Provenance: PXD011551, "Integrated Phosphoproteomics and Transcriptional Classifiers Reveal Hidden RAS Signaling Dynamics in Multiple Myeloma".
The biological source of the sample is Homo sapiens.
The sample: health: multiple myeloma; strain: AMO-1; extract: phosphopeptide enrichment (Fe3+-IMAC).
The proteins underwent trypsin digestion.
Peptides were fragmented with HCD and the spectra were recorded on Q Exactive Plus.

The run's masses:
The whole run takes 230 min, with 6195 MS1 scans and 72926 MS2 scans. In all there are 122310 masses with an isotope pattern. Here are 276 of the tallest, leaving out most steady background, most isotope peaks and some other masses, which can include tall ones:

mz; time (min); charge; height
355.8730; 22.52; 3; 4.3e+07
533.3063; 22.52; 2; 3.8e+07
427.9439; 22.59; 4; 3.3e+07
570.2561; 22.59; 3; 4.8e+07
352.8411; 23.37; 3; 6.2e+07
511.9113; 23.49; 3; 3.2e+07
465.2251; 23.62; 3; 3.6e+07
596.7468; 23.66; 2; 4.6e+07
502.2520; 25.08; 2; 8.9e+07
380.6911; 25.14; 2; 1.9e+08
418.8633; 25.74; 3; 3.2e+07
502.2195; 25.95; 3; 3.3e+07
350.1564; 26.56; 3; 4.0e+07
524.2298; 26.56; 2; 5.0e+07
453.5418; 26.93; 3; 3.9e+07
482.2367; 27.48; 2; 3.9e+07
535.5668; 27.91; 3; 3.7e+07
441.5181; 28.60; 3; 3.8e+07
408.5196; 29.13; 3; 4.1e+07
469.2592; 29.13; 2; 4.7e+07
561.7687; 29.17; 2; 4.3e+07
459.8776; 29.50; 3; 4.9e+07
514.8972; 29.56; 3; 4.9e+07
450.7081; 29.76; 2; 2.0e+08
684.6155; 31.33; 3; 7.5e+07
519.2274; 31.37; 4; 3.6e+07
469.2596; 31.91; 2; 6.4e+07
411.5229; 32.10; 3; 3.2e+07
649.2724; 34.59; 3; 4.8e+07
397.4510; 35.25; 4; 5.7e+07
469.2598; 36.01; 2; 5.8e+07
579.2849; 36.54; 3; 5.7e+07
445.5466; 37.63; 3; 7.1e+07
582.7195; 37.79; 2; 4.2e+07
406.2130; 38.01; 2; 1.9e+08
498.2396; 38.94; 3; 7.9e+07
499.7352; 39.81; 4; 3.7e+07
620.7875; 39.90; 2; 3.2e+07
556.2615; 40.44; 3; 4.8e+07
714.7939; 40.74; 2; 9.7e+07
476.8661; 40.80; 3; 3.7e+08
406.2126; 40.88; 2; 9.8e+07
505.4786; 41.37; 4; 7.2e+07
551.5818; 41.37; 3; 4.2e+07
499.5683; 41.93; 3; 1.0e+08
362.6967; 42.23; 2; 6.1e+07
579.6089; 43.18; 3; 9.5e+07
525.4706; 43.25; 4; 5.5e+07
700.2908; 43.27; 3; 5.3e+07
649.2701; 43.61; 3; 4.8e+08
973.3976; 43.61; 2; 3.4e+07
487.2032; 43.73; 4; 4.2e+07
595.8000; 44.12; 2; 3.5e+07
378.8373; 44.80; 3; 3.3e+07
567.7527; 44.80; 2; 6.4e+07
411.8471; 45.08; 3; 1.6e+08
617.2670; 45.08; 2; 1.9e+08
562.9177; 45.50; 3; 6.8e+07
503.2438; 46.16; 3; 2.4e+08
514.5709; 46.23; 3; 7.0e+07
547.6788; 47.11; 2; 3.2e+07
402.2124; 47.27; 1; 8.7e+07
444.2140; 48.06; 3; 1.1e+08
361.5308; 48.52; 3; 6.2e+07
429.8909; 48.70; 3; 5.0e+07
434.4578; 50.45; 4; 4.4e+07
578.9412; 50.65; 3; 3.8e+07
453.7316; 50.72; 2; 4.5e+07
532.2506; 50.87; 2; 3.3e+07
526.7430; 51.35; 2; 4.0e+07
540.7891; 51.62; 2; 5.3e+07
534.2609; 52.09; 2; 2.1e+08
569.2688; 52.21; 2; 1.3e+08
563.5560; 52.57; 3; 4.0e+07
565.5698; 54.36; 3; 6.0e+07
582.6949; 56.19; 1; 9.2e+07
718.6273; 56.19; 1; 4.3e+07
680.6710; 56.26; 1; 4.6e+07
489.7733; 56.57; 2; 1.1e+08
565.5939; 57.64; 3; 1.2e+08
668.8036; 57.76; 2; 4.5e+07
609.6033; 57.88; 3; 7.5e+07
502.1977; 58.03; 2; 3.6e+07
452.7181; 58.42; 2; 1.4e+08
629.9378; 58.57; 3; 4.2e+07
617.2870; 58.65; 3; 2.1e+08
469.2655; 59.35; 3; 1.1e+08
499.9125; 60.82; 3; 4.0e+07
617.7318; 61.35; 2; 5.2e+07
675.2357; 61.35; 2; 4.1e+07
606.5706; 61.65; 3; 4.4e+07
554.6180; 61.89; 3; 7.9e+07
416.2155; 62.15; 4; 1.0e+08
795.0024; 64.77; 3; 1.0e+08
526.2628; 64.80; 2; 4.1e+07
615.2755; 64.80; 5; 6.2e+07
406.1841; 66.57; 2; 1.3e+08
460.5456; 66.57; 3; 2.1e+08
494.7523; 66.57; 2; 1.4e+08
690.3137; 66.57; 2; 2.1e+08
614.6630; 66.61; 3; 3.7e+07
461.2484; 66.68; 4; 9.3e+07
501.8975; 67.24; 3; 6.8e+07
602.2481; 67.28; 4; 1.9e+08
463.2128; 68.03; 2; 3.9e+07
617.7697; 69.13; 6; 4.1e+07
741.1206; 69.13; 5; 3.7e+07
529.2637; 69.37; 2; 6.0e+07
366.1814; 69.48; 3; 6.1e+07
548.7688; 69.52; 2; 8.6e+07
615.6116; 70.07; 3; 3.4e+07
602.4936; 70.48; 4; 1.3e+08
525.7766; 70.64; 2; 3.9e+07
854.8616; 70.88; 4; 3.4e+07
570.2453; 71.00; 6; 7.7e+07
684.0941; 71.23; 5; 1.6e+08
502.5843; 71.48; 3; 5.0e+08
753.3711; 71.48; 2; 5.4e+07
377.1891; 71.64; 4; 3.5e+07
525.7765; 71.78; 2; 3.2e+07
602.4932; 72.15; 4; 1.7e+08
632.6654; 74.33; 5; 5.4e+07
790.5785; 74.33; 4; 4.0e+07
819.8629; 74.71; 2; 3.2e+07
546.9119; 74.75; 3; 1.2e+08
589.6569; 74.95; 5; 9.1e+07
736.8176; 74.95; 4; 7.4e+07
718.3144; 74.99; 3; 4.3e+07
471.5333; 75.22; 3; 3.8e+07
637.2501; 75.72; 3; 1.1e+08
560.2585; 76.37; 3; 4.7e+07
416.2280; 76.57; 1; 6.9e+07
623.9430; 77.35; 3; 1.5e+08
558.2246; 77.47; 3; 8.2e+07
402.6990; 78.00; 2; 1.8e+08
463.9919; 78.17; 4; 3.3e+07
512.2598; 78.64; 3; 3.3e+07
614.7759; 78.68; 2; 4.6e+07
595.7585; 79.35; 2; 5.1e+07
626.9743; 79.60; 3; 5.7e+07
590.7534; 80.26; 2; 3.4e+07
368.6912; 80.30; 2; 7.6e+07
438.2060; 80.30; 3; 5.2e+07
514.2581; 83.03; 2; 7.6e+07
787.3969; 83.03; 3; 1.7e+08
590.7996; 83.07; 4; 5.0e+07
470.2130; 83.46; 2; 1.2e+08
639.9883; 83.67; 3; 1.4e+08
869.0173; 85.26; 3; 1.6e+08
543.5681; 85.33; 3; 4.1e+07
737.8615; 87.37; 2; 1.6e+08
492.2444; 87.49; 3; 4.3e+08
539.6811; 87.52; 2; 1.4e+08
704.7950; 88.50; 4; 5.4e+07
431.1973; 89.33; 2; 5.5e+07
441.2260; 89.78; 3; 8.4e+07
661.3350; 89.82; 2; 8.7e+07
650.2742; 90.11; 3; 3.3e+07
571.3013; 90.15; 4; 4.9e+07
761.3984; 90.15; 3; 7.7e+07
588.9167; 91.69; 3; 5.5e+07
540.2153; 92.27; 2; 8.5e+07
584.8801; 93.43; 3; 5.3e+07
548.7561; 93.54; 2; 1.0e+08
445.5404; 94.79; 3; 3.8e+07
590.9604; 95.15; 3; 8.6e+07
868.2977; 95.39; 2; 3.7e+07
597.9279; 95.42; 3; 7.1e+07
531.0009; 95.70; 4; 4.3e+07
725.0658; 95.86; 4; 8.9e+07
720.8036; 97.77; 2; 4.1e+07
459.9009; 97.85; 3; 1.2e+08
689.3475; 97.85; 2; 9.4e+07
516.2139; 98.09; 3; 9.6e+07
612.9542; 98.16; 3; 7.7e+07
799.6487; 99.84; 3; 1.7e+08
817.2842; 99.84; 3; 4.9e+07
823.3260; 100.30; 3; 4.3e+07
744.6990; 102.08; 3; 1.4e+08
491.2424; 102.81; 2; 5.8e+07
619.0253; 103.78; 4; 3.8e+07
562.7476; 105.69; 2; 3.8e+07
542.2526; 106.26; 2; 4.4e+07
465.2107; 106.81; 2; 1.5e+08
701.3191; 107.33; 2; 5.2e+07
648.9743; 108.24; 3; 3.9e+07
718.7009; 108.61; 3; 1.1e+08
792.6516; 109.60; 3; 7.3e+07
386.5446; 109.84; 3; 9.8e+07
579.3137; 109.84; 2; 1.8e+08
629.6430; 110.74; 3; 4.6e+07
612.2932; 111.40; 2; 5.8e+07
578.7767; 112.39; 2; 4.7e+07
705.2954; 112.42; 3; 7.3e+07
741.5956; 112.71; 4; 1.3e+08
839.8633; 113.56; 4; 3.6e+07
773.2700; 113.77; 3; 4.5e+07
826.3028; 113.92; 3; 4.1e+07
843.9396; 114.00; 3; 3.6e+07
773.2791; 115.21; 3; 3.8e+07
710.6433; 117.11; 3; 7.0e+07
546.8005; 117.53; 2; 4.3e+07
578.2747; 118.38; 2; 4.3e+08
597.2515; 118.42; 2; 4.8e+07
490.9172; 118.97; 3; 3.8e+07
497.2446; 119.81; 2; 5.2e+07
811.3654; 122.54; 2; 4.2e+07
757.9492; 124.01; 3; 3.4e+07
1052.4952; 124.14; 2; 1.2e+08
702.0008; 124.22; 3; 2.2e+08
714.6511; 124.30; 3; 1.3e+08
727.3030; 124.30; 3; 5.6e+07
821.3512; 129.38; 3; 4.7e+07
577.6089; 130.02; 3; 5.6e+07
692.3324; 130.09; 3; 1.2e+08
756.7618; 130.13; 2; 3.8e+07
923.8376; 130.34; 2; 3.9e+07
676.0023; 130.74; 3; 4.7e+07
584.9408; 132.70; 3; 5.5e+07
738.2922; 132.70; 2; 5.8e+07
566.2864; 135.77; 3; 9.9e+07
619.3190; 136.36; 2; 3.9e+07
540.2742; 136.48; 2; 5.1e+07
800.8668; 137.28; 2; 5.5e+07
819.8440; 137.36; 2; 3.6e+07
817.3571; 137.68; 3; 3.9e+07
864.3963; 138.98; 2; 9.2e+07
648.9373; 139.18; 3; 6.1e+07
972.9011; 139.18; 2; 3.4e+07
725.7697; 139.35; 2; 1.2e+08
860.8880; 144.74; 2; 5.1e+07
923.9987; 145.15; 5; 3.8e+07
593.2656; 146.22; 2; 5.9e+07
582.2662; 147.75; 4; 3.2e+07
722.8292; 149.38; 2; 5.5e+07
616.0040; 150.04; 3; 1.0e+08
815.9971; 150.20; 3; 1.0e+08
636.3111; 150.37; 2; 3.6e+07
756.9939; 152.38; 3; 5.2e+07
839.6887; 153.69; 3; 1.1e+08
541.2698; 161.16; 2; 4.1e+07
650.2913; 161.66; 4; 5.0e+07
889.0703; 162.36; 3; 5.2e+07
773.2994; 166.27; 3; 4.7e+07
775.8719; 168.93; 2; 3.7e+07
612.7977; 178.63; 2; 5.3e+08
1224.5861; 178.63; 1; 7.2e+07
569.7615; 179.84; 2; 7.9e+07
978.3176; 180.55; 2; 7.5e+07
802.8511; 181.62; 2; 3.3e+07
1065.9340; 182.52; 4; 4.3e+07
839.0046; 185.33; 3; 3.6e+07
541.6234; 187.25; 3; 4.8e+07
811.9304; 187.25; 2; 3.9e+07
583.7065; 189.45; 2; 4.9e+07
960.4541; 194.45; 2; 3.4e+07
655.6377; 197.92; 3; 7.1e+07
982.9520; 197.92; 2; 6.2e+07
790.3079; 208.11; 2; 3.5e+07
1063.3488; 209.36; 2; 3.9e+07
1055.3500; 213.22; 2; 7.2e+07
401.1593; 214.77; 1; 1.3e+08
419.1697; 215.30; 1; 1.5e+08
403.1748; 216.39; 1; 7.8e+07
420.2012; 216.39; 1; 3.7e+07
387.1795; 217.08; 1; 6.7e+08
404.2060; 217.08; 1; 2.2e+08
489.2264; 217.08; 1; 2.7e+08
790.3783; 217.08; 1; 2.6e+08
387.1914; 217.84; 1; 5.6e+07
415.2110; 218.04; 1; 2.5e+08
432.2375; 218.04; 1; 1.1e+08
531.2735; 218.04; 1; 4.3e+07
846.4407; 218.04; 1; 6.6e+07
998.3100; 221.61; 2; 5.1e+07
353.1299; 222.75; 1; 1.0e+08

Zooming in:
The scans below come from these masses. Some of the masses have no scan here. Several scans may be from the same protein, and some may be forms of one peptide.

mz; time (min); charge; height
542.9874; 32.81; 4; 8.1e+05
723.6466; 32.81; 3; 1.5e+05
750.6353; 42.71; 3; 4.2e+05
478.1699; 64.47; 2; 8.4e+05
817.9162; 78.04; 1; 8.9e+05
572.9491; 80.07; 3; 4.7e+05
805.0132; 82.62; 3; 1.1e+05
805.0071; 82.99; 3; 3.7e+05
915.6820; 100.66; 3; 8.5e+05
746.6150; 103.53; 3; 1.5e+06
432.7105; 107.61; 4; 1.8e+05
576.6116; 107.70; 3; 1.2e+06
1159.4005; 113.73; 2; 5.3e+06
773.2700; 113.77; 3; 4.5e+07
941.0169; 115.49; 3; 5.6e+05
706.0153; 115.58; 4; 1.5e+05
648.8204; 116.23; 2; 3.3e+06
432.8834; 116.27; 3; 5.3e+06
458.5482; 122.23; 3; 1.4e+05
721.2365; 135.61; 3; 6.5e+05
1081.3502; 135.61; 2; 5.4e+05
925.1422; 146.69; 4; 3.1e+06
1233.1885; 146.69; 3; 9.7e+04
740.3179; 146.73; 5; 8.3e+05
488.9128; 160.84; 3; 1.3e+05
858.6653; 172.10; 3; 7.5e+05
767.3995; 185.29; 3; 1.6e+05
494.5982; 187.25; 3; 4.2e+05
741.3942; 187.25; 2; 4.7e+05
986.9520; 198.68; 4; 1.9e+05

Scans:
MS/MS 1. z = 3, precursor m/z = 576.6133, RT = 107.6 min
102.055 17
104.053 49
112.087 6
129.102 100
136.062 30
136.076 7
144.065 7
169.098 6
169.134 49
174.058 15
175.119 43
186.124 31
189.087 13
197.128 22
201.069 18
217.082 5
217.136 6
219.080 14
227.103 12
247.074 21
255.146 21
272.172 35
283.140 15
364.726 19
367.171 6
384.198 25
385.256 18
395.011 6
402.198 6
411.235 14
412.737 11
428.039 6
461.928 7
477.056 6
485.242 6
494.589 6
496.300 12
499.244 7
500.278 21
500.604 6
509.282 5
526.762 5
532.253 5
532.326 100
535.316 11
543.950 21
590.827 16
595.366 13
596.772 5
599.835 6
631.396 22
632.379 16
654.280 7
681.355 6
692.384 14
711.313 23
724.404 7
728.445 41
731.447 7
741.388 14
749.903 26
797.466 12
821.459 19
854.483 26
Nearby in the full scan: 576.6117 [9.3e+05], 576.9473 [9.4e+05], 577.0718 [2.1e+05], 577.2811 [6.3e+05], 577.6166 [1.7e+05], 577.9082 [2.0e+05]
Assignments:
175.119: y1 +R
272.172: y2 +P
385.256: y3 +L
532.326: y4 +F
631.396: y5 +V
728.445: y6 +P
364.726: y6^2
741.388: y13^2
494.589: y13^3
247.074: b2 +MD
255.146: y2-NH3
797.466: y7-H3PO4
854.483: y8-H3PO4
535.316: y10-H3PO4^2
599.835: y11-H3PO4^2
692.384: y13-H3PO4^2
749.903: y14-H3PO4^2
219.080: a2
543.950: precursor-H3PO4^3
169.134: internal-PV-CO
186.124: internal-GK
189.087: internal-ES-CO
197.128: internal-PV
217.082: internal-ES
402.198: internal-GKES
102.055: imm. E
104.053: imm. M
112.087: imm. R-NH3
Candidate: MDGKESKGS[Phospho]PVFLPR
Probability correct: 98%

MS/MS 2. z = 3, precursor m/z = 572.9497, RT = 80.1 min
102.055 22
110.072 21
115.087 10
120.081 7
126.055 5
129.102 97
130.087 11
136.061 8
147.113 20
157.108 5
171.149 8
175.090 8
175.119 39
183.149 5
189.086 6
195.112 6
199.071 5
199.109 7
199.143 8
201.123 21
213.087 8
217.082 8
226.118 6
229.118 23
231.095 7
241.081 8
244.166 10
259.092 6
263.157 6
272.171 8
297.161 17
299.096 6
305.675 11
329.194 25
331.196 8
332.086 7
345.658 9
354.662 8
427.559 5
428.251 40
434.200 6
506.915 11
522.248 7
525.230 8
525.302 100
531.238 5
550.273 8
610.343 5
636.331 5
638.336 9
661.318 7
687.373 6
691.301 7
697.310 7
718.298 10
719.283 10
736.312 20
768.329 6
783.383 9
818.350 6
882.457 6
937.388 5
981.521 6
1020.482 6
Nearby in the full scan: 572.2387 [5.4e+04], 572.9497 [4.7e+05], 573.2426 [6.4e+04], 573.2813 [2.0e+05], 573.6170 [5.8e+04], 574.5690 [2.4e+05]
Assignments:
147.113: y1 +K
331.196: y3 +PS
428.251: y4 +P
525.302: y5 +P
263.157: y5^2
783.383: y7 +EE
882.457: y8 +V
981.521: y9 +V
736.312: b6
129.102: y1-H2O
130.087: y1-NH3
636.331: y6-H2O
638.336: b6-H3PO4
718.298: b6-H2O
719.283: b6-NH3
818.350: b7-NH3
102.055: imm. E
Candidate: QRQS[Phospho]GVVVEEPPPSK
Probability correct: 99%

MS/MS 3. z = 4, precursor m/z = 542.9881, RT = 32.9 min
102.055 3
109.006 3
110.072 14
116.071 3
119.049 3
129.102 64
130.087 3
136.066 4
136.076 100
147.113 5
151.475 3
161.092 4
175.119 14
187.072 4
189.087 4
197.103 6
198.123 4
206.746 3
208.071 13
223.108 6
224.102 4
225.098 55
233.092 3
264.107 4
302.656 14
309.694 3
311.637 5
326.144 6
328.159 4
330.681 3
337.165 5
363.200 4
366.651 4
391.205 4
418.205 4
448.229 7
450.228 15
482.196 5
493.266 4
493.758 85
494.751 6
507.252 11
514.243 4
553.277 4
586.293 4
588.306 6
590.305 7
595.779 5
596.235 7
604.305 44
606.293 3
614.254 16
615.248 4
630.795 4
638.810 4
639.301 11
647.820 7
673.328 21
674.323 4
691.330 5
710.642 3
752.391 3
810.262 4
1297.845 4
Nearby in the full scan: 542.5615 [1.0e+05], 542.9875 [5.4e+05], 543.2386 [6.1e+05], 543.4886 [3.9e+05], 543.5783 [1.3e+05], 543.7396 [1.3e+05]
Assignments:
175.119: y1 +R
363.200: y3 +TS
450.228: y4 +S
507.252: y5 +G
604.305: y6 +P
302.656: y6^2
514.243: y9^2 +KKS[Phospho]
595.779: y10^2 +Y
639.301: y11^2 +S
225.098: b2 +SH
326.144: b3 +T
614.254: b6 +SSN
586.293: y6-H2O
673.328: y7-H3PO4
337.165: y7-H3PO4^2
590.305: y11-H3PO4^2
630.795: y11-NH3^2
647.820: y12-H3PO4^2
482.196: b5-H2O
596.235: b6-H2O
197.103: a2
161.092: internal-TS-CO
189.087: internal-TS
110.072: imm. H
136.076: imm. Y
Candidate: SHTSSNYDSYKKS[Phospho]PGSTSR
Probability correct: 95%

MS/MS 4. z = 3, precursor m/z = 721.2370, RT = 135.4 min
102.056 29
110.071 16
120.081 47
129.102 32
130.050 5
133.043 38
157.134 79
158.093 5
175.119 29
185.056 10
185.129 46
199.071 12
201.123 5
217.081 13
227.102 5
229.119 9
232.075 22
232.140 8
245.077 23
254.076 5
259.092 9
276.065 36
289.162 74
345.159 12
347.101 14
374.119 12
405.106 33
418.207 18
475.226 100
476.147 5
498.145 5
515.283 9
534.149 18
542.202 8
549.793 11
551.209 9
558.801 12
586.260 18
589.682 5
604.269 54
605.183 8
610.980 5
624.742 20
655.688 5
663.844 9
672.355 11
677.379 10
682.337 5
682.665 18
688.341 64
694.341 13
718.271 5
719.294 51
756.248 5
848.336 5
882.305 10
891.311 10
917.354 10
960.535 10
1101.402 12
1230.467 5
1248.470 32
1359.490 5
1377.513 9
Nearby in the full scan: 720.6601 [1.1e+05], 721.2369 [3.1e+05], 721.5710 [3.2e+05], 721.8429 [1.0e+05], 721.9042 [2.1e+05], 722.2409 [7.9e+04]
Assignments:
175.119: y1 +R
232.140: y2 +G
289.162: y3 +G
418.207: y4 +E
475.226: y5 +G
604.269: y6 +E
719.294: y7 +D
848.336: y8 +E
185.129: b2 +IA
345.159: b3 +C[Carbamidomethyl]
718.271: b6 +DEE
158.093: y1-NH3
586.260: y6-H2O
917.354: y9-H3PO4
157.134: a2
217.081: internal-DE-CO
232.075: internal-AC[Carbamidomethyl]
245.077: internal-DE
259.092: internal-EE
276.065: internal-C[Carbamidomethyl]D
347.101: internal-AC[Carbamidomethyl]D
374.119: internal-DEE
405.106: internal-C[Carbamidomethyl]DE
476.147: internal-AC[Carbamidomethyl]DE
534.149: internal-C[Carbamidomethyl]DEE
102.056: imm. E
120.081: imm. F
133.043: imm. C(cam)
Candidate: IAC[Carbamidomethyl]DEEFS[Phospho]DS[Phospho]EDEGEGGR
Probability correct: 99%

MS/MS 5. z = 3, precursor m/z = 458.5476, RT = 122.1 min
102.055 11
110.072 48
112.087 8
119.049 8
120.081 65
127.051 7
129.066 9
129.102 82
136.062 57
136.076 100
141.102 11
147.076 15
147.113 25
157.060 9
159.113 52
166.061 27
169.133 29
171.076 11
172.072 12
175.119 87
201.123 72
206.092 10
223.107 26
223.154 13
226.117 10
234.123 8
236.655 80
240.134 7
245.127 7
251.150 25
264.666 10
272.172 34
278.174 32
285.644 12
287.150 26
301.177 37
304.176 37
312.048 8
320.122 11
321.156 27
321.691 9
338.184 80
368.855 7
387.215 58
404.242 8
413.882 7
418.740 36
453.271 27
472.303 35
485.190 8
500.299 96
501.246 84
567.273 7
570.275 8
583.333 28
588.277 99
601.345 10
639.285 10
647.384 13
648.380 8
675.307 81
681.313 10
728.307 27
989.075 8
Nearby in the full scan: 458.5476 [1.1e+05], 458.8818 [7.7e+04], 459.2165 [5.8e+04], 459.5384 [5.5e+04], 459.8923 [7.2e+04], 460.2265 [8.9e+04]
Assignments:
175.119: y1 +R
338.184: y2 +Y
501.246: y3 +Y
588.277: y4 +S
675.307: y5 +S
304.176: b2 +FR
485.190: b3 +T[Phospho]
321.156: y2-NH3
287.150: b2-NH3
387.215: b3-H3PO4
500.299: b4-H3PO4
601.345: b5-H3PO4
681.313: b5-H2O
301.177: b5-H3PO4^2
112.087: imm. R-NH3
120.081: imm. F
136.076: imm. Y
Candidate: FRT[Phospho]ITSSYYR
Probability correct: 98%

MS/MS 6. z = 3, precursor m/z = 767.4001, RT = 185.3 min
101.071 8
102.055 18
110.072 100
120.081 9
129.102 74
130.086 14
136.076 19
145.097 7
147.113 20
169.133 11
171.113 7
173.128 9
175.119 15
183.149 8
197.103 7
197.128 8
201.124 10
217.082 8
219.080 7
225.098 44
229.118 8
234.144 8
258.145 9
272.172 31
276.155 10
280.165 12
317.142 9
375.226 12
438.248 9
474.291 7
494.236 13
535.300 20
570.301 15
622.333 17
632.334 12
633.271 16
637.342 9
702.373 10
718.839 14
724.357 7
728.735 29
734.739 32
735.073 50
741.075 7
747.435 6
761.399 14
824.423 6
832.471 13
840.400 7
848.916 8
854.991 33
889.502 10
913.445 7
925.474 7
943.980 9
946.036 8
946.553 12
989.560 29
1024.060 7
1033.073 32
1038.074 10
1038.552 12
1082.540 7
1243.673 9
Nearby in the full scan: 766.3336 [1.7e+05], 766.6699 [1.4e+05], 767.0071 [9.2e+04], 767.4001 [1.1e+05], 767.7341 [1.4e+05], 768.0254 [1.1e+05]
Assignments:
175.119: y1 +R
632.334: y6
1243.673: y12
622.333: y12^2
854.991: y16^2
1038.552: y19^2 +SIS[Phospho]
225.098: b2 +HS
889.502: y17-H3PO4^2
946.036: y18-H3PO4^2
989.560: y19-H3PO4^2
1033.073: y20-H3PO4^2
494.236: b5-H3PO4
197.103: a2
734.739: precursor-H3PO4^3
761.399: precursor-H2O^3
258.145: internal-SLG
102.055: imm. E
110.072: imm. H
735.073: precursor-H3PO4^3 iso1
Candidate: HSSIS[Phospho]PVRLPLNSSLGAELSR
Probability correct: 90%

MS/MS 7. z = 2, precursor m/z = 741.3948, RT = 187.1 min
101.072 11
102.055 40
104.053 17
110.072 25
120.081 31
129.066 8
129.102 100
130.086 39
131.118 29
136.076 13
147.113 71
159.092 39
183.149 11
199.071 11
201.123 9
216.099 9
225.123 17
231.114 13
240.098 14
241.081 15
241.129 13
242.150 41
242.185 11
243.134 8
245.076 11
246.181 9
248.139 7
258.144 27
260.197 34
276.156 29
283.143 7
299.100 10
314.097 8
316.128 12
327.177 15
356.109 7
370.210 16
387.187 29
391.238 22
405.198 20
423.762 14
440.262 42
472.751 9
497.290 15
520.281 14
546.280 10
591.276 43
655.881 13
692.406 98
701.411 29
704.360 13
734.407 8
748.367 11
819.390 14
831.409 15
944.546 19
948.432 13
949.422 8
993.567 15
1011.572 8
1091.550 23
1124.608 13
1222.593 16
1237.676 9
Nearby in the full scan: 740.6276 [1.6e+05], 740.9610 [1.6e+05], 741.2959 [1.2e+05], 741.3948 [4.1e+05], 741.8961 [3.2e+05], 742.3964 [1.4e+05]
Assignments:
147.113: y1 +K
260.197: y2 +L
391.238: y3 +M
520.281: y4 +E
734.407: y6 +TI
944.546: y8 +PI
748.367: b6
1091.550: b9 +TIE
546.280: b9^2
1222.593: b10 +M
129.102: y1-H2O
130.086: y1-NH3
242.185: y2-H2O
241.129: b2-NH3
327.177: b3-H3PO4
440.262: b4-H3PO4
831.409: b7-H2O
472.751: b8-H2O^2
993.567: b9-H3PO4
497.290: b9-H3PO4^2
1124.608: b10-H3PO4
692.406: precursor-H3PO4^2
102.055: imm. E
104.053: imm. M
Candidate: TRS[Phospho]LPITIEMLK
Probability correct: 98%

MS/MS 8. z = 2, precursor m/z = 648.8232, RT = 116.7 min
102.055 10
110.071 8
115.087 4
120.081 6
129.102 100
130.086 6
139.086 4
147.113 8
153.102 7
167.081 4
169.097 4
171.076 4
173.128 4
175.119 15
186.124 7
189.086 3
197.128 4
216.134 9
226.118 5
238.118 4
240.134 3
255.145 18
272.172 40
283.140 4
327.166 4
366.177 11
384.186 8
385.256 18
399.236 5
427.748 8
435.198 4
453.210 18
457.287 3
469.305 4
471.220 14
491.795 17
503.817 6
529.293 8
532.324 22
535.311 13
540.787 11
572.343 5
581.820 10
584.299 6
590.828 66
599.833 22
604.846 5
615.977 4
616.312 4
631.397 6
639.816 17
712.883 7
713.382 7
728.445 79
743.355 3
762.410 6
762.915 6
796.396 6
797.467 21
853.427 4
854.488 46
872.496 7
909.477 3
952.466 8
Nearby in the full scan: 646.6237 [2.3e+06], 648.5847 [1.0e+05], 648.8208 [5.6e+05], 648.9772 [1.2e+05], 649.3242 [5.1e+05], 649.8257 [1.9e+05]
Relative to scan 1, the neutral mass is about 431.19 Da lighter. Shared peaks include that scan's y1, y2, y3, y4, y5 and y6.
Assignments:
175.119: y1 +R
272.172: y2 +P
385.256: y3 +L
532.324: y4 +F
631.397: y5 +V
728.445: y6 +P
952.466: y8 +GS[Phospho]
540.787: y9^2 +K
584.299: y10^2 +S
255.145: y2-NH3
797.467: y7-H3PO4
399.236: y7-H3PO4^2
854.488: y8-H3PO4
427.748: y8-H3PO4^2
491.795: y9-H3PO4^2
535.311: y10-H3PO4^2
327.166: b3-H2O
384.186: b4-H2O
471.220: b5-H3PO4
102.055: a1
189.086: a2
599.833: precursor-H3PO4^2
639.816: precursor-H2O^2
186.124: internal-KG
197.128: internal-PV
216.134: internal-SK
120.081: imm. F
Candidate: ESKGS[Phospho]PVFLPR
Probability correct: 99%

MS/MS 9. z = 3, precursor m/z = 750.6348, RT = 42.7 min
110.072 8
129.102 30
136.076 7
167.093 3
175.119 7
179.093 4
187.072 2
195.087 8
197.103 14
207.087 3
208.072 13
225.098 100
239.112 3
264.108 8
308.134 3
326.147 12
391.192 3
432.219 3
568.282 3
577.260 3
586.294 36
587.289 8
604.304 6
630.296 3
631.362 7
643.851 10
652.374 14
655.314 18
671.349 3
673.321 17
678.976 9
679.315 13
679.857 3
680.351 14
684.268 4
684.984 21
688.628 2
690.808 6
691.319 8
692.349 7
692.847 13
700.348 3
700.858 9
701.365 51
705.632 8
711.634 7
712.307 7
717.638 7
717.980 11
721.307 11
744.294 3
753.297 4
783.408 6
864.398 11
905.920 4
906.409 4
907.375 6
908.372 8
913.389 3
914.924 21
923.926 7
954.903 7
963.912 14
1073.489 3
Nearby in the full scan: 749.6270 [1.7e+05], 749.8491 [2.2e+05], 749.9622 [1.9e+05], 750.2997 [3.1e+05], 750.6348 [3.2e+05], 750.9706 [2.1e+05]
Assignments:
175.119: y1 +R
684.268: y6
225.098: b2 +SH
326.147: b3 +T
432.219: y4-H3PO4
586.294: y6-H3PO4
673.321: y7-H3PO4
753.297: y7-H2O
630.296: y11-H3PO4^2
913.389: y16-H3PO4^2
963.912: y17-H3PO4^2
207.087: b2-H2O
308.134: b3-H2O
690.808: b12-H3PO4^2
197.103: a2
717.638: precursor-H3PO4^3
744.294: precursor-H2O^3
110.072: imm. H
136.076: imm. Y
Candidate: SHTSSNYDS[Phospho]YKKSPGS[Phospho]TSR isolated at M+1
Probability correct: 10%
Runners-up: SHTSSNYDS[Phospho]YKKSPGSTS[Phospho]R isolated at M+1 (confidence 10%); SHTSSNYDSYKKS[Phospho]PGS[Phospho]TSR isolated at M+1 (confidence 5%); SHTSSNYDSYKKS[Phospho]PGSTS[Phospho]R isolated at M+1 (confidence 5%); anything else (confidence 70%)

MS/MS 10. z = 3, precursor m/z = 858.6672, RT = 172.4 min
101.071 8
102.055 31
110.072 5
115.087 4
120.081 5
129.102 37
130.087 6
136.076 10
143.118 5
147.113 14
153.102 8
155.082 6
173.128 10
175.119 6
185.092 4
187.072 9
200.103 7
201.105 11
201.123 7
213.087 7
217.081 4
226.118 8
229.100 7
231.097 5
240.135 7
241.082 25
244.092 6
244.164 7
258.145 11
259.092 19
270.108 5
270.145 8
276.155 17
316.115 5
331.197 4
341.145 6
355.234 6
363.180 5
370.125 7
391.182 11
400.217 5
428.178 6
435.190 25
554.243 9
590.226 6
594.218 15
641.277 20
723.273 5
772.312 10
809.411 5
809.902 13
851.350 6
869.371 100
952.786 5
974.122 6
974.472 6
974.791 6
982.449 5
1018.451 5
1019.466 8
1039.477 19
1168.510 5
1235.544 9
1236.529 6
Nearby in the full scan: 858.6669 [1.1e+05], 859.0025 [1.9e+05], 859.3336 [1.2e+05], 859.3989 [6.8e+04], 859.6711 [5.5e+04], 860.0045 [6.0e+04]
Assignments:
147.113: y1 +K
276.155: y2 +E
391.182: y3 +D
554.243: y4 +Y
641.277: y5 +S
772.312: y6 +M
869.371: y7 +P
435.190: y7^2
982.449: y8 +L
1039.477: y9 +G
1168.510: y10 +E
200.103: b2 +QA
129.102: y1-H2O
130.087: y1-NH3
258.145: y2-H2O
851.350: y7-H2O
270.108: b3-NH3
341.145: b4-NH3
428.178: b5-NH3
101.071: a1
187.072: internal-EG
201.105: internal-PM-CO
229.100: internal-PM
231.097: internal-EE-CO
241.082: internal-EE-H2O
259.092: internal-EE
316.115: internal-EEG
594.218: internal-PMSYD
102.055: imm. E
136.076: imm. Y
Candidate: QASASYDS[Phospho]EEEEEGLPMSYDEK
Probability correct: 80%
Runners-up: QASASY[Phospho]DSEEEEEGLPMSYDEK (confidence 10%); QASAS[Phospho]YDSEEEEEGLPMSYDEK (confidence 5%)

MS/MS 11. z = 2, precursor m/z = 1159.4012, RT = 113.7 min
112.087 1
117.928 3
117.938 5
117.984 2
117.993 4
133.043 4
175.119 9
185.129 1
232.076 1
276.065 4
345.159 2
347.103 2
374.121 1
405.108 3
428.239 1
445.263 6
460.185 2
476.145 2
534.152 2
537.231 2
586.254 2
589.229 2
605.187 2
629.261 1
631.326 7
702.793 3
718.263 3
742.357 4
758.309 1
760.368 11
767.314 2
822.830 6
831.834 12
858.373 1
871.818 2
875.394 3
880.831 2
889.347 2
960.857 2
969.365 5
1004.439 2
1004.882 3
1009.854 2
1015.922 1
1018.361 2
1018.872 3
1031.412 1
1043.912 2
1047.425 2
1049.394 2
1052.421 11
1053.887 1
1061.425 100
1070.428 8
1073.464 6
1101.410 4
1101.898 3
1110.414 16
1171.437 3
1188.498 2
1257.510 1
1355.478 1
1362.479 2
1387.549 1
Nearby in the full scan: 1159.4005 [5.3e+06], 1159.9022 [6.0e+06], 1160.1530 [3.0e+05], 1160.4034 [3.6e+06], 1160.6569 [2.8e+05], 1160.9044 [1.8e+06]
Compared with scan 4, this peptide measures about 156.10 Da heavier. The peaks in common include that scan's b2, b3 and y1. Shifted by that mass: that scan's y3 to 445.263 (y4 here), y5 to 631.326 (y6 here), y6 to 760.368 (y7 here), y7 to 875.394 (y8 here), y8 to 1004.439 (y9 here).
Assignments:
175.119: y1 +R
445.263: y4 +GGR
631.326: y6 +GE
760.368: y7 +E
875.394: y8 +D
1004.439: y9 +E
1171.437: y10 +S[Phospho]
185.129: b2 +IA
345.159: b3 +C[Carbamidomethyl]
460.185: b4 +D
589.229: b5 +E
428.239: y4-NH3
742.357: y7-H2O
858.373: y8-NH3
1073.464: y10-H3PO4
537.231: y10-H3PO4^2
1355.478: y12-H3PO4
1049.394: b9-H3PO4
1110.414: precursor-H3PO4^2
347.103: internal-AC[Carbamidomethyl]D
374.121: internal-DEE
405.108: internal-C[Carbamidomethyl]DE
476.145: internal-AC[Carbamidomethyl]DE
534.152: internal-C[Carbamidomethyl]DEE
112.087: imm. R-NH3
133.043: imm. C(cam)
Candidate: IAC[Carbamidomethyl]DEEFS[Phospho]DS[Phospho]EDEGEGGRR
Probability correct: 99%

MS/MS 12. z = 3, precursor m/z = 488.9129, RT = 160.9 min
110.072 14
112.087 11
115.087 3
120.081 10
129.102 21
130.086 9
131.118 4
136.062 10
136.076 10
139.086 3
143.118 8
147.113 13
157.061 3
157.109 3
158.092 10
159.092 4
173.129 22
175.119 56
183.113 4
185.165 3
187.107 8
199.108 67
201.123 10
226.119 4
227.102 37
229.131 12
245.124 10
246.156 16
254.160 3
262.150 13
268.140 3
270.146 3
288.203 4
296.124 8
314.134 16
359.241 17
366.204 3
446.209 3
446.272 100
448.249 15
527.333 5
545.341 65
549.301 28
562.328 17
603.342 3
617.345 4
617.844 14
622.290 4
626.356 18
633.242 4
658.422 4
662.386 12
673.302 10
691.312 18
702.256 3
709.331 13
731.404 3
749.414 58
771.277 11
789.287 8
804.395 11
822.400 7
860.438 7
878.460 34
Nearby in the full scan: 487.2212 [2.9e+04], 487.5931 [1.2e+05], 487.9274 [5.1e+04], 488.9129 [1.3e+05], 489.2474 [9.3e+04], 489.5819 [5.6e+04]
Assignments:
175.119: y1 +R
246.156: y2 +A
359.241: y3 +L
446.272: y4 +S
545.341: y5 +V
658.422: y6 +I
633.242: b6
157.109: y1-H2O
158.092: y1-NH3
229.131: y2-NH3
527.333: y5-H2O
622.290: b7-H3PO4
702.256: b7-H2O
709.331: b8-H3PO4
789.287: b8-H2O
143.118: a2
110.072: imm. H
112.087: imm. R-NH3
Candidate: GISHAS[Phospho]SSIVSLAR
Probability correct: 70%
Runners-up: GIS[Phospho]HASSSIVSLAR (confidence 20%)

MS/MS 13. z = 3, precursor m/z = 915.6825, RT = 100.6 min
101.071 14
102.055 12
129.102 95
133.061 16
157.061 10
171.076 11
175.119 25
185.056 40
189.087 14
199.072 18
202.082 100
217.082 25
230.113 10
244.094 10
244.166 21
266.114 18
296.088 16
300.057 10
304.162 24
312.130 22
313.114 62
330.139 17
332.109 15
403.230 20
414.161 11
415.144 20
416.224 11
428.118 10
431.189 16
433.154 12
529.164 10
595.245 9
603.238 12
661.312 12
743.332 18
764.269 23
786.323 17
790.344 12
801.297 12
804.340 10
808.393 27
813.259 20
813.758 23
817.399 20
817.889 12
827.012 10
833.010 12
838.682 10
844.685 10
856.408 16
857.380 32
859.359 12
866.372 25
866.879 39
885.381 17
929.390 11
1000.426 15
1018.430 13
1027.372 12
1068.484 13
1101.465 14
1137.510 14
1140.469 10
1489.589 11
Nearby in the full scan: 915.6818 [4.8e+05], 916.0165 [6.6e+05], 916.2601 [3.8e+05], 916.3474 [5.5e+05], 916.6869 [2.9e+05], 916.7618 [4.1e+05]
Assignments:
133.061: y1 +N
300.057: y2 +S[Phospho]
428.118: y3 +Q
529.164: y4 +T
1489.589: y13
217.082: b2 +ES
332.109: b3 +D
433.154: b4 +T
804.340: b7 +KNE
1018.430: b9 +VN[Deamidated]
202.082: y2-H3PO4
330.139: y3-H3PO4
431.189: y4-H3PO4
603.238: y6-H3PO4
1027.372: y9-H2O
1140.469: y10-H2O
199.072: b2-H2O
415.144: b4-H2O
786.323: b7-H2O
885.381: b8-H2O
1000.426: b9-H2O
102.055: a1
189.087: a2
101.071: imm. Q
Candidate: ESDTKNEVN[Deamidated]GT[Phospho]SEDIKSEGDTQS[Phospho]N
Probability correct: 90%

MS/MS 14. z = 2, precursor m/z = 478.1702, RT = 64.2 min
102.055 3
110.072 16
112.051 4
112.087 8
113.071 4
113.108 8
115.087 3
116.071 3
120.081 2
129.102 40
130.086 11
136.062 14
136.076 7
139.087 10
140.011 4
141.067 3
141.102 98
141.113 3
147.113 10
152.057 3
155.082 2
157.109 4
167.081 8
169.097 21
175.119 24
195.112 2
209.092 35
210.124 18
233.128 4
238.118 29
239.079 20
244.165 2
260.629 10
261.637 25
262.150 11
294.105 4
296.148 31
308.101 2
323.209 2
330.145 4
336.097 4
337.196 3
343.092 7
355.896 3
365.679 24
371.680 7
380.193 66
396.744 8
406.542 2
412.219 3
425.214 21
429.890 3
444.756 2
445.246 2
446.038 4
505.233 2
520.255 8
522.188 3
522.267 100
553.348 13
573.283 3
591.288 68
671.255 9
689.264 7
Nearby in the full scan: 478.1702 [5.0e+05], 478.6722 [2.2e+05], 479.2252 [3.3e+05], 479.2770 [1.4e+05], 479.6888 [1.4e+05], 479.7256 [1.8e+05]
Assignments:
175.119: y1 +R
262.150: y2 +S
425.214: y3 +Y
522.267: y4 +P
261.637: y4^2
689.264: y5 +S[Phospho]
157.109: y1-H2O
591.288: y5-H3PO4
671.255: y5-H2O
296.148: y5-H3PO4^2
169.097: b2-H3PO4
336.097: b3-H3PO4
140.011: a1
239.079: a2
112.087: imm. R-NH3
136.076: imm. Y
Candidate: S[Phospho]VS[Phospho]PYSR
Probability correct: 99%

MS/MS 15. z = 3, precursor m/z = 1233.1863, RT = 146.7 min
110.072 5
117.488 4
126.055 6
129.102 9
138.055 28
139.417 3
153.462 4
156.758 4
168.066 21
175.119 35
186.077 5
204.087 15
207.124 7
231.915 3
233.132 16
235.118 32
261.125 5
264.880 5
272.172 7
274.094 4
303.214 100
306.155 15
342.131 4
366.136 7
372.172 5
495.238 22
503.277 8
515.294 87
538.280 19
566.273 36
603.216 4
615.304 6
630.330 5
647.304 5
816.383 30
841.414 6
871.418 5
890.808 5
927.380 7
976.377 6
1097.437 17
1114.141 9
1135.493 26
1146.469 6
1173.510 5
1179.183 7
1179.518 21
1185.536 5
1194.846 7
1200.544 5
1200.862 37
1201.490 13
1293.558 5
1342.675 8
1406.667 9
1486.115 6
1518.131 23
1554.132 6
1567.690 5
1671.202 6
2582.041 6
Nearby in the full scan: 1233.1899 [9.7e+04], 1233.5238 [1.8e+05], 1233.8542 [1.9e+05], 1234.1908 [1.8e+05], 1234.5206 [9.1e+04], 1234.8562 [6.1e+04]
Assignments:
175.119: y1 +R
303.214: y2 +K
515.294: y4 +PD
630.330: y5 +D
816.383: y7 +GE
890.808: y15^2
1518.131: y27^2
261.125: b2 +M[Oxidation]L
495.238: b4 +PH
566.273: b5 +A
647.304: b12^2
1406.667: b13 +I
1097.437: y20-H3PO4^2
1486.115: y27-CH4SO^2
233.132: a2
538.280: a5
1200.544: precursor-H3PO4^3
207.124: internal-PH-CO
235.118: internal-PH
306.155: internal-PHA
342.131: internal-PED
110.072: imm. H
Candidate: M[Oxidation]LPHAPGVQM[Oxidation]QAIPEDAVHEDS[Phospho]GDEDGEDPDKR
Probability correct: 90%

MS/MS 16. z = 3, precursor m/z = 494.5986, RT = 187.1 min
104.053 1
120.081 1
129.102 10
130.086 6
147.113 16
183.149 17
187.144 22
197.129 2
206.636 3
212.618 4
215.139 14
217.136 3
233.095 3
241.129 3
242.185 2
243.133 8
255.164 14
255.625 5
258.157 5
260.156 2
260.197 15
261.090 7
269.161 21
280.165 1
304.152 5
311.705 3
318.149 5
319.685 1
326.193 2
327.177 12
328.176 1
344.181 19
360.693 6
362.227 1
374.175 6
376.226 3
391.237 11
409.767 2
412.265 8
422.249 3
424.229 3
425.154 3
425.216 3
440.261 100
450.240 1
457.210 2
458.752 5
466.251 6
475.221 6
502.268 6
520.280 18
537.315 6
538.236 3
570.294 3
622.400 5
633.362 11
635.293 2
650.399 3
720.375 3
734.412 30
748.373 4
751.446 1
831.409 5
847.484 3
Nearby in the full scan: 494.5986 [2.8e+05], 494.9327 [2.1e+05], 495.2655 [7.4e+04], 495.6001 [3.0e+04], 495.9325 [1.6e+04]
Same neutral mass as scan 7, in a different charge state and at about the same time. Recurring here: that scan's b6, y1, y2, y3, y4 and y6.
Assignments:
147.113: y1 +K
260.197: y2 +L
391.237: y3 +M
520.280: y4 +E
633.362: y5 +I
734.412: y6 +T
258.157: b2 +TR
425.154: b3 +S[Phospho]
538.236: b4 +L
635.293: b5 +P
318.149: b5^2
748.373: b6 +I
425.216: b7^2 +T
129.102: y1-H2O
130.086: y1-NH3
242.185: y2-H2O
502.268: y4-H2O
241.129: b2-NH3
327.177: b3-H3PO4
440.261: b4-H3PO4
537.315: b5-H3PO4
269.161: b5-H3PO4^2
650.399: b6-H3PO4
751.446: b7-H3PO4
831.409: b7-H2O
376.226: b7-H3PO4^2
720.375: a6
187.144: internal-IT-CO
197.129: internal-IT-H2O
215.139: internal-IT
233.095: internal-EM-CO
243.133: internal-IE
261.090: internal-EM
344.181: internal-TIE
374.175: internal-IEM
475.221: internal-TIEM
104.053: imm. M
Candidate: TRS[Phospho]LPITIEMLK
Probability correct: 98%

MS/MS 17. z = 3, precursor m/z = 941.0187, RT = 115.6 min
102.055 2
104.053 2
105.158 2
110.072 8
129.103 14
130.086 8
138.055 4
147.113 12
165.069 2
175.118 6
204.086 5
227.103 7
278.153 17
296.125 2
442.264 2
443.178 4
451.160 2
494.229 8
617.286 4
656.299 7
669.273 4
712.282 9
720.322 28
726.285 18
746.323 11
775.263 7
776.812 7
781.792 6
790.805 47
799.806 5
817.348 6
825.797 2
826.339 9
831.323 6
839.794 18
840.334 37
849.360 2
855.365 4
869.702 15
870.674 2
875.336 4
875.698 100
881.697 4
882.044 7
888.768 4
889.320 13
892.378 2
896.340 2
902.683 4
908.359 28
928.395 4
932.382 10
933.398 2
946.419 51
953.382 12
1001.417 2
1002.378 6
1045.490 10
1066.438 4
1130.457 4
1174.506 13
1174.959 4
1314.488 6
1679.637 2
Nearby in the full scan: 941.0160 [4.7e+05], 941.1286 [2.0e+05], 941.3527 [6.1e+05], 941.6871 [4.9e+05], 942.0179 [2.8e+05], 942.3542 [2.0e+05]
Assignments:
147.113: y1 +K
278.153: y2 +M
494.229: y4 +SE
720.322: y6 +PE
849.360: y7 +E
946.419: y8 +P
1045.490: y9 +V
1174.506: y10 +E
656.299: y11^2 +H
617.286: b5
746.323: b6 +E
817.348: b7 +A
932.382: b8 +D
888.768: b14^2
129.103: y1-H2O
130.086: y1-NH3
928.395: y8-H2O
896.340: y15-H3PO4^2
1001.417: b9-H3PO4
1130.457: b10-H3PO4
775.263: b13-H3PO4^2
839.794: b14-H3PO4^2
889.320: b15-H3PO4^2
1002.378: b17-H3PO4^2
908.359: precursor-H3PO4^3
227.103: internal-PE
443.178: internal-EPES
669.273: internal-PEPESE
102.055: imm. E
104.053: imm. M
110.072: imm. H
Candidate: RC[Carbamidomethyl]QTAEADS[Phospho]ES[Phospho]DHEVPEPESEMK
Probability correct: 99%

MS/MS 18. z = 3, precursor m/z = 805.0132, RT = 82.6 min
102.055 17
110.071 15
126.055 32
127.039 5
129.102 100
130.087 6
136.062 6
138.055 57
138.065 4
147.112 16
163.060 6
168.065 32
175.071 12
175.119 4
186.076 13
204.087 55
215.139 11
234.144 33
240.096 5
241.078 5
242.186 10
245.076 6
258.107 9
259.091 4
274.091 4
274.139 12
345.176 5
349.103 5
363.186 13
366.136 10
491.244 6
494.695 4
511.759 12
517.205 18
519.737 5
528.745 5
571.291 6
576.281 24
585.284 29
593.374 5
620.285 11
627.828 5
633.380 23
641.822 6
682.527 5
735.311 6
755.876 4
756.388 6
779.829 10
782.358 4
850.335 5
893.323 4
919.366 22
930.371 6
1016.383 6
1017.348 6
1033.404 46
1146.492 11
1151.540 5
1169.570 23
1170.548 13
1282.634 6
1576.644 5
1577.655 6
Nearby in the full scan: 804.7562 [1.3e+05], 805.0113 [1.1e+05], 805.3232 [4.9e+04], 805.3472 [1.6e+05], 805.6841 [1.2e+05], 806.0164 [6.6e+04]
Assignments:
147.112: y1 +K
234.144: y2 +S
363.186: y3 +E
491.244: y4 +Q
620.285: y5 +E
735.311: y6 +D
850.335: y7 +D
1017.348: y8 +S[Phospho]
242.186: b2 +IK
593.374: b5 +TLH
1169.570: b10
585.284: b10^2
1282.634: b11 +I
641.822: b11^2
129.102: y1-H2O
130.087: y1-NH3
345.176: y3-H2O
919.366: y8-H3PO4
1033.404: y9-H3PO4
517.205: y9-H3PO4^2
1146.492: y10-H3PO4
930.371: y16-H3PO4^2
511.759: b9-H2O^2
1151.540: b10-H2O
576.281: b10-H2O^2
102.055: imm. E
110.071: imm. H
Candidate: IKTLHC[Carbamidomethyl]EGTEINS[Phospho]DDEQESK
Probability correct: 99%

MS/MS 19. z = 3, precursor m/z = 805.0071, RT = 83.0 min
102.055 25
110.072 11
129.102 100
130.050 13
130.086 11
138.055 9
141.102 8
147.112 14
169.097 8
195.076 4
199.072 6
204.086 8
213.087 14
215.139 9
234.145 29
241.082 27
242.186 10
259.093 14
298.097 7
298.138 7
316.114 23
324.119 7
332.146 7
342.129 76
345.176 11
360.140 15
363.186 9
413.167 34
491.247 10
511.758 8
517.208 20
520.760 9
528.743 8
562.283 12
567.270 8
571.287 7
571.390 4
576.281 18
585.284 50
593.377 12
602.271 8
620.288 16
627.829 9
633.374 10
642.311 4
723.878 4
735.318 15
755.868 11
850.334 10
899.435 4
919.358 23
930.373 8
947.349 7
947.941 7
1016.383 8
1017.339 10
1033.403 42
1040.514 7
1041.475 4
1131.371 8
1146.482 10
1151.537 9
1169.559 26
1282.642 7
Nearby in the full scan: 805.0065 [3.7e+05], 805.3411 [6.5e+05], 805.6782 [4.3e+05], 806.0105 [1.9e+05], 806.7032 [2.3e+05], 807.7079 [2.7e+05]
Same precursor as scan 18 and at about the same time. Shared peaks include scan 18's y1, y2, y3, y4, y5, y6, y7 and y8.
Assignments:
147.112: y1 +K
234.145: y2 +S
363.186: y3 +E
491.247: y4 +Q
620.288: y5 +E
735.318: y6 +D
850.334: y7 +D
1017.339: y8 +S[Phospho]
1131.371: y9 +N
242.186: b2 +IK
593.377: b5 +TLH
1040.514: b9
520.760: b9^2
1169.559: b10 +E
585.284: b10^2
1282.642: b11 +I
129.102: y1-H2O
130.086: y1-NH3
345.176: y3-H2O
602.271: y5-H2O
919.358: y8-H3PO4
1033.403: y9-H3PO4
517.208: y9-H3PO4^2
1146.482: y10-H3PO4
930.373: y16-H3PO4^2
511.758: b9-H2O^2
1151.537: b10-H2O
576.281: b10-H2O^2
215.139: internal-TL
298.097: internal-HC[Carbamidomethyl]
102.055: imm. E
110.072: imm. H
Candidate: IKTLHC[Carbamidomethyl]EGTEINS[Phospho]DDEQESK
Probability correct: 90%

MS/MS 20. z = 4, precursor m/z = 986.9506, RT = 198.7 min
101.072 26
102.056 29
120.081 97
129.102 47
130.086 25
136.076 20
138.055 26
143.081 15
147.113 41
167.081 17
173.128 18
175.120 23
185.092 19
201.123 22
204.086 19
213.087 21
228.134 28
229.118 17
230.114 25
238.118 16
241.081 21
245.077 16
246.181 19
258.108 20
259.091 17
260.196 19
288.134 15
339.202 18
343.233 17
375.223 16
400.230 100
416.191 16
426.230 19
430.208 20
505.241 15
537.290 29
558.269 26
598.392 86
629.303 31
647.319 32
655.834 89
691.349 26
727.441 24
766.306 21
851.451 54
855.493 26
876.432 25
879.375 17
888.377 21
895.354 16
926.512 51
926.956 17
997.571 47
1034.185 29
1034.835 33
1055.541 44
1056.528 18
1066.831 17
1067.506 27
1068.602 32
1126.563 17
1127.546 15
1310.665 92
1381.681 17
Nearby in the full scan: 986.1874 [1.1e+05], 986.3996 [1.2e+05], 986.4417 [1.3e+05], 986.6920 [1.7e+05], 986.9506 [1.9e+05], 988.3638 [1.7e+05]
Assignments:
175.120: y1 +R
400.230: y4 +PGA
537.290: y5 +H
851.451: y9
426.230: y9^2
1055.541: y11 +GF
1126.563: y12 +A
1310.665: y14 +PS
655.834: y14^2
1381.681: y15 +A
691.349: y15^2
143.081: b2 +AA
647.319: y14-NH3^2
430.208: b5-H3PO4
558.269: b6-H3PO4
629.303: b7-H3PO4
101.072: imm. Q
102.056: imm. E
120.081: imm. F
Candidate: AAFGT[Phospho]QAPDPGSTES[Phospho]LQEKPM[Oxidation]EIAPSAGFGGSLHPGAR isolated at M+2
Probability correct: 25%
Runners-up: AAFGT[Phospho]QAPDPGS[Phospho]TESLQEKPM[Oxidation]EIAPSAGFGGSLHPGAR isolated at M+2 (confidence 20%); AAFGTQAPDPGS[Phospho]TES[Phospho]LQEKPM[Oxidation]EIAPSAGFGGSLHPGAR isolated at M+2 (confidence 20%); AAFGT[Phospho]QAPDPGST[Phospho]ESLQEKPM[Oxidation]EIAPSAGFGGSLHPGAR isolated at M+2 (confidence 10%); anything else (confidence 25%)

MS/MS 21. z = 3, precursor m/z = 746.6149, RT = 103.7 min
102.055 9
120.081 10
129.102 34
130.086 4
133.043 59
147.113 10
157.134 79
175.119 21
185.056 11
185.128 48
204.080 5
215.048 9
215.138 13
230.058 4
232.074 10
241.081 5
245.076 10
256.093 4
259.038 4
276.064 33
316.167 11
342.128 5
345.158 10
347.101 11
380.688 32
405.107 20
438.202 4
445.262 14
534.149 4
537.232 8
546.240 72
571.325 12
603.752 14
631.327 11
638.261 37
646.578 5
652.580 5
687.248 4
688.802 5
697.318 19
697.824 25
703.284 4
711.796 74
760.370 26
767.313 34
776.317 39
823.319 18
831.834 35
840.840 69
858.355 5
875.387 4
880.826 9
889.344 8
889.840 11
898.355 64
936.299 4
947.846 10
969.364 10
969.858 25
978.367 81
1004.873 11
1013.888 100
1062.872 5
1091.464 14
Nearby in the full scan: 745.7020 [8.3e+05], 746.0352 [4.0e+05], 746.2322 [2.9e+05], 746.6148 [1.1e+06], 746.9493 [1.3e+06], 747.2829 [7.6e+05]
Against scan 11, this peptide measures about 79.96 Da lighter. The peaks in common include scan 11's b2, b3, y1, y4, y6, y7 and y8. Moved by the same mass: that scan's y10 to 1091.464.
Assignments:
175.119: y1 +R
445.262: y4 +GGR
631.327: y6 +GE
316.167: y6^2
760.370: y7 +E
380.688: y7^2
875.387: y8 +D
438.202: y8^2
1091.464: y10 +SE
546.240: y10^2
603.752: y11^2 +D
687.248: y12^2 +S[Phospho]
1062.872: y18^2
185.128: b2 +IA
345.158: b3 +C[Carbamidomethyl]
537.232: y10-H2O^2
638.261: y12-H3PO4^2
711.796: y13-H3PO4^2
776.317: y14-H3PO4^2
840.840: y15-H3PO4^2
880.826: y15-H2O^2
898.355: y16-H3PO4^2
978.367: y17-H3PO4^2
1013.888: y18-H3PO4^2
157.134: a2
204.080: internal-AC[Carbamidomethyl]-CO
232.074: internal-AC[Carbamidomethyl]
245.076: internal-DE
276.064: internal-C[Carbamidomethyl]D
347.101: internal-AC[Carbamidomethyl]D
405.107: internal-C[Carbamidomethyl]DE
534.149: internal-C[Carbamidomethyl]DEE
102.055: imm. E
120.081: imm. F
133.043: imm. C(cam)
Candidate: IAC[Carbamidomethyl]DEEFS[Phospho]DSEDEGEGGRR
Probability correct: 99%

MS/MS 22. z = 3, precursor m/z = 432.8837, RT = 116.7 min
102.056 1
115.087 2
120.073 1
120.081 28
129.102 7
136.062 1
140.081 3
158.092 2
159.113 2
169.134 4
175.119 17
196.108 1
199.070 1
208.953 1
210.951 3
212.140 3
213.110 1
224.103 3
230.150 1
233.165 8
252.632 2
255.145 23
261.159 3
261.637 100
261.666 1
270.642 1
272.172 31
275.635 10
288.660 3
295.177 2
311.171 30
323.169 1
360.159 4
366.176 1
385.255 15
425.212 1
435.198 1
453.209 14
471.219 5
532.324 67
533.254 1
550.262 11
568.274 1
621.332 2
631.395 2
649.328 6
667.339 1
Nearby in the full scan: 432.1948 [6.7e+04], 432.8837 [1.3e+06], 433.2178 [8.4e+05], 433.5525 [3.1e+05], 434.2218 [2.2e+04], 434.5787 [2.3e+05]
Same neutral mass as scan 8, in a different charge state and at about the same time. Recurring here: scan 8's y1, y2, y3, y4 and y5.
Assignments:
175.119: y1 +R
272.172: y2 +P
385.255: y3 +L
532.324: y4 +F
631.395: y5 +V
158.092: y1-NH3
255.145: y2-NH3
199.070: b2-H2O
471.219: b5-H3PO4
568.274: b6-H3PO4
667.339: b7-H3PO4
102.056: a1
233.165: internal-FL-CO
261.159: internal-FL
120.081: imm. F
Candidate: ESKGS[Phospho]PVFLPR
Probability correct: 85%
Runners-up: ES[Phospho]KGSPVFLPR (confidence 15%)

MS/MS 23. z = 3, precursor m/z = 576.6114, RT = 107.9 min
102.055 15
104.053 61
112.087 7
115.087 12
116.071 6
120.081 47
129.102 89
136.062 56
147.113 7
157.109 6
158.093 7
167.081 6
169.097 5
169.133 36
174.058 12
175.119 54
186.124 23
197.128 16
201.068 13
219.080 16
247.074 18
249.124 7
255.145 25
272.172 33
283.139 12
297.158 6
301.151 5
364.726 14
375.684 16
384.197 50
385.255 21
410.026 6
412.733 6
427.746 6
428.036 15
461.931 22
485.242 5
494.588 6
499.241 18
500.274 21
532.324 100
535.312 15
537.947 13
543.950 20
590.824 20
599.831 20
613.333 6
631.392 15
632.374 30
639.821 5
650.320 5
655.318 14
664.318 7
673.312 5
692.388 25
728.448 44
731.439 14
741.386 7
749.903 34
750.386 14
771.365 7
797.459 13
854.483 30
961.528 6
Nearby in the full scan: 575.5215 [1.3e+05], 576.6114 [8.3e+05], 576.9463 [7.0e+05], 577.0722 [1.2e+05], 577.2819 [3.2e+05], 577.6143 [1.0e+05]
Same precursor as scan 1 and at about the same time. Recurring here: that scan's y2, y3, y4, y5, y6, y6^2, y13^2 and y13^3.
Assignments:
175.119: y1 +R
272.172: y2 +P
385.255: y3 +L
532.324: y4 +F
631.392: y5 +V
728.448: y6 +P
364.726: y6^2
741.386: y13^2
494.588: y13^3
247.074: b2 +MD
157.109: y1-H2O
158.093: y1-NH3
255.145: y2-NH3
797.459: y7-H3PO4
854.483: y8-H3PO4
427.746: y8-H3PO4^2
535.312: y10-H3PO4^2
599.831: y11-H3PO4^2
639.821: y11-H2O^2
692.388: y13-H3PO4^2
749.903: y14-H3PO4^2
219.080: a2
543.950: precursor-H3PO4^3
169.133: internal-PV-CO
186.124: internal-GK
197.128: internal-PV
301.151: internal-DGK
102.055: imm. E
104.053: imm. M
112.087: imm. R-NH3
120.081: imm. F
Candidate: MDGKESKGS[Phospho]PVFLPR
Probability correct: 98%

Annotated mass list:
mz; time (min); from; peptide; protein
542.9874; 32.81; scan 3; SHTSSNYDSYKKS[Phospho]PGSTSR; CDK12
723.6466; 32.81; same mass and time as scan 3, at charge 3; SHTSSNYDSYKKS[Phospho]PGSTSR; CDK12
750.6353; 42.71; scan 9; SHTSSNYDS[Phospho]YKKSPGS[Phospho]TSR isolated at M+1 (only a guess); CDK12, if the peptide is right
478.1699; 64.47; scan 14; S[Phospho]VS[Phospho]PYSR; CDK12
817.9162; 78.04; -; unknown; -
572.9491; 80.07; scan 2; QRQS[Phospho]GVVVEEPPPSK; CDK12
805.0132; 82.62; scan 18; IKTLHC[Carbamidomethyl]EGTEINS[Phospho]DDEQESK; NCAPG
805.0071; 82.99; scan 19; IKTLHC[Carbamidomethyl]EGTEINS[Phospho]DDEQESK; NCAPG
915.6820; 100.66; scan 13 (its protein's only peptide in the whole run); ESDTKNEVN[Deamidated]GT[Phospho]SEDIKSEGDTQS[Phospho]N; LUC7L3 (rests on one peptide)
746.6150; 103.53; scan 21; IAC[Carbamidomethyl]DEEFS[Phospho]DSEDEGEGGRR; HDAC2
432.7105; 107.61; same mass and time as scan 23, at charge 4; MDGKESKGS[Phospho]PVFLPR; CDK12
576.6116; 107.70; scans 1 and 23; MDGKESKGS[Phospho]PVFLPR; CDK12
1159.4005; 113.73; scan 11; IAC[Carbamidomethyl]DEEFS[Phospho]DS[Phospho]EDEGEGGRR; HDAC2
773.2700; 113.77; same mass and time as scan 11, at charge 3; IAC[Carbamidomethyl]DEEFS[Phospho]DS[Phospho]EDEGEGGRR; HDAC2
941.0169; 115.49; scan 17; RC[Carbamidomethyl]QTAEADS[Phospho]ES[Phospho]DHEVPEPESEMK; NCAPG
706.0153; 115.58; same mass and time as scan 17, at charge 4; RC[Carbamidomethyl]QTAEADS[Phospho]ES[Phospho]DHEVPEPESEMK; NCAPG
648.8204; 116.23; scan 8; ESKGS[Phospho]PVFLPR; CDK12
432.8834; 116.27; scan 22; ESKGS[Phospho]PVFLPR (site uncertain); CDK12
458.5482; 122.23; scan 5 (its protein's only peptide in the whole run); FRT[Phospho]ITSSYYR; RAB1A (or a close relative) (rests on one peptide)
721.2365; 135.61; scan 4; IAC[Carbamidomethyl]DEEFS[Phospho]DS[Phospho]EDEGEGGR; HDAC2
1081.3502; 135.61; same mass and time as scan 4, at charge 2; IAC[Carbamidomethyl]DEEFS[Phospho]DS[Phospho]EDEGEGGR; HDAC2
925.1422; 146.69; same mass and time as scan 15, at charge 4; M[Oxidation]LPHAPGVQM[Oxidation]QAIPEDAVHEDS[Phospho]GDEDGEDPDKR; HDAC2
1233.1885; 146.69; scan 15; M[Oxidation]LPHAPGVQM[Oxidation]QAIPEDAVHEDS[Phospho]GDEDGEDPDKR; HDAC2
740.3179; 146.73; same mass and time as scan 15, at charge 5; M[Oxidation]LPHAPGVQM[Oxidation]QAIPEDAVHEDS[Phospho]GDEDGEDPDKR; HDAC2
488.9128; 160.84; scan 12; GISHAS[Phospho]SSIVSLAR (site uncertain); OTUD7B
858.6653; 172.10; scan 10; QASASYDS[Phospho]EEEEEGLPMSYDEK (site uncertain); BRD3
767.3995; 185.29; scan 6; HSSIS[Phospho]PVRLPLNSSLGAELSR; CDK12
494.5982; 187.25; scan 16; TRS[Phospho]LPITIEMLK; PHACTR4
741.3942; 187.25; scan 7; TRS[Phospho]LPITIEMLK; PHACTR4
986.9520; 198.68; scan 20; AAFGT[Phospho]QAPDPGSTES[Phospho]LQEKPM[Oxidation]EIAPSAGFGGSLHPGAR isolated at M+2 (only a guess); ULK1, if the peptide is right

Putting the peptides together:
- Scans 1, 2, 3, 6, 8, 14, 22 and 23: 6 peptides of Cyclin-dependent kinase 12 (CDK12, Q9NYV4). These scans cover residues 253-271, 301-307, 381-401, 415-429 and 1050-1064 of its 1490 residues. Scan 9 may belong here too.
- Scans 4, 11, 15 and 21: 3 peptides of Histone deacetylase 2 (HDAC2, Q92769). These scans cover residues 373-405 and 415-433 of its 488 residues.
- Scans 17, 18 and 19: 2 peptides of Condensin complex subunit 3 (NCAPG, Q9BPX3). These scans cover residues 662-681 and 965-987 of its 1015 residues.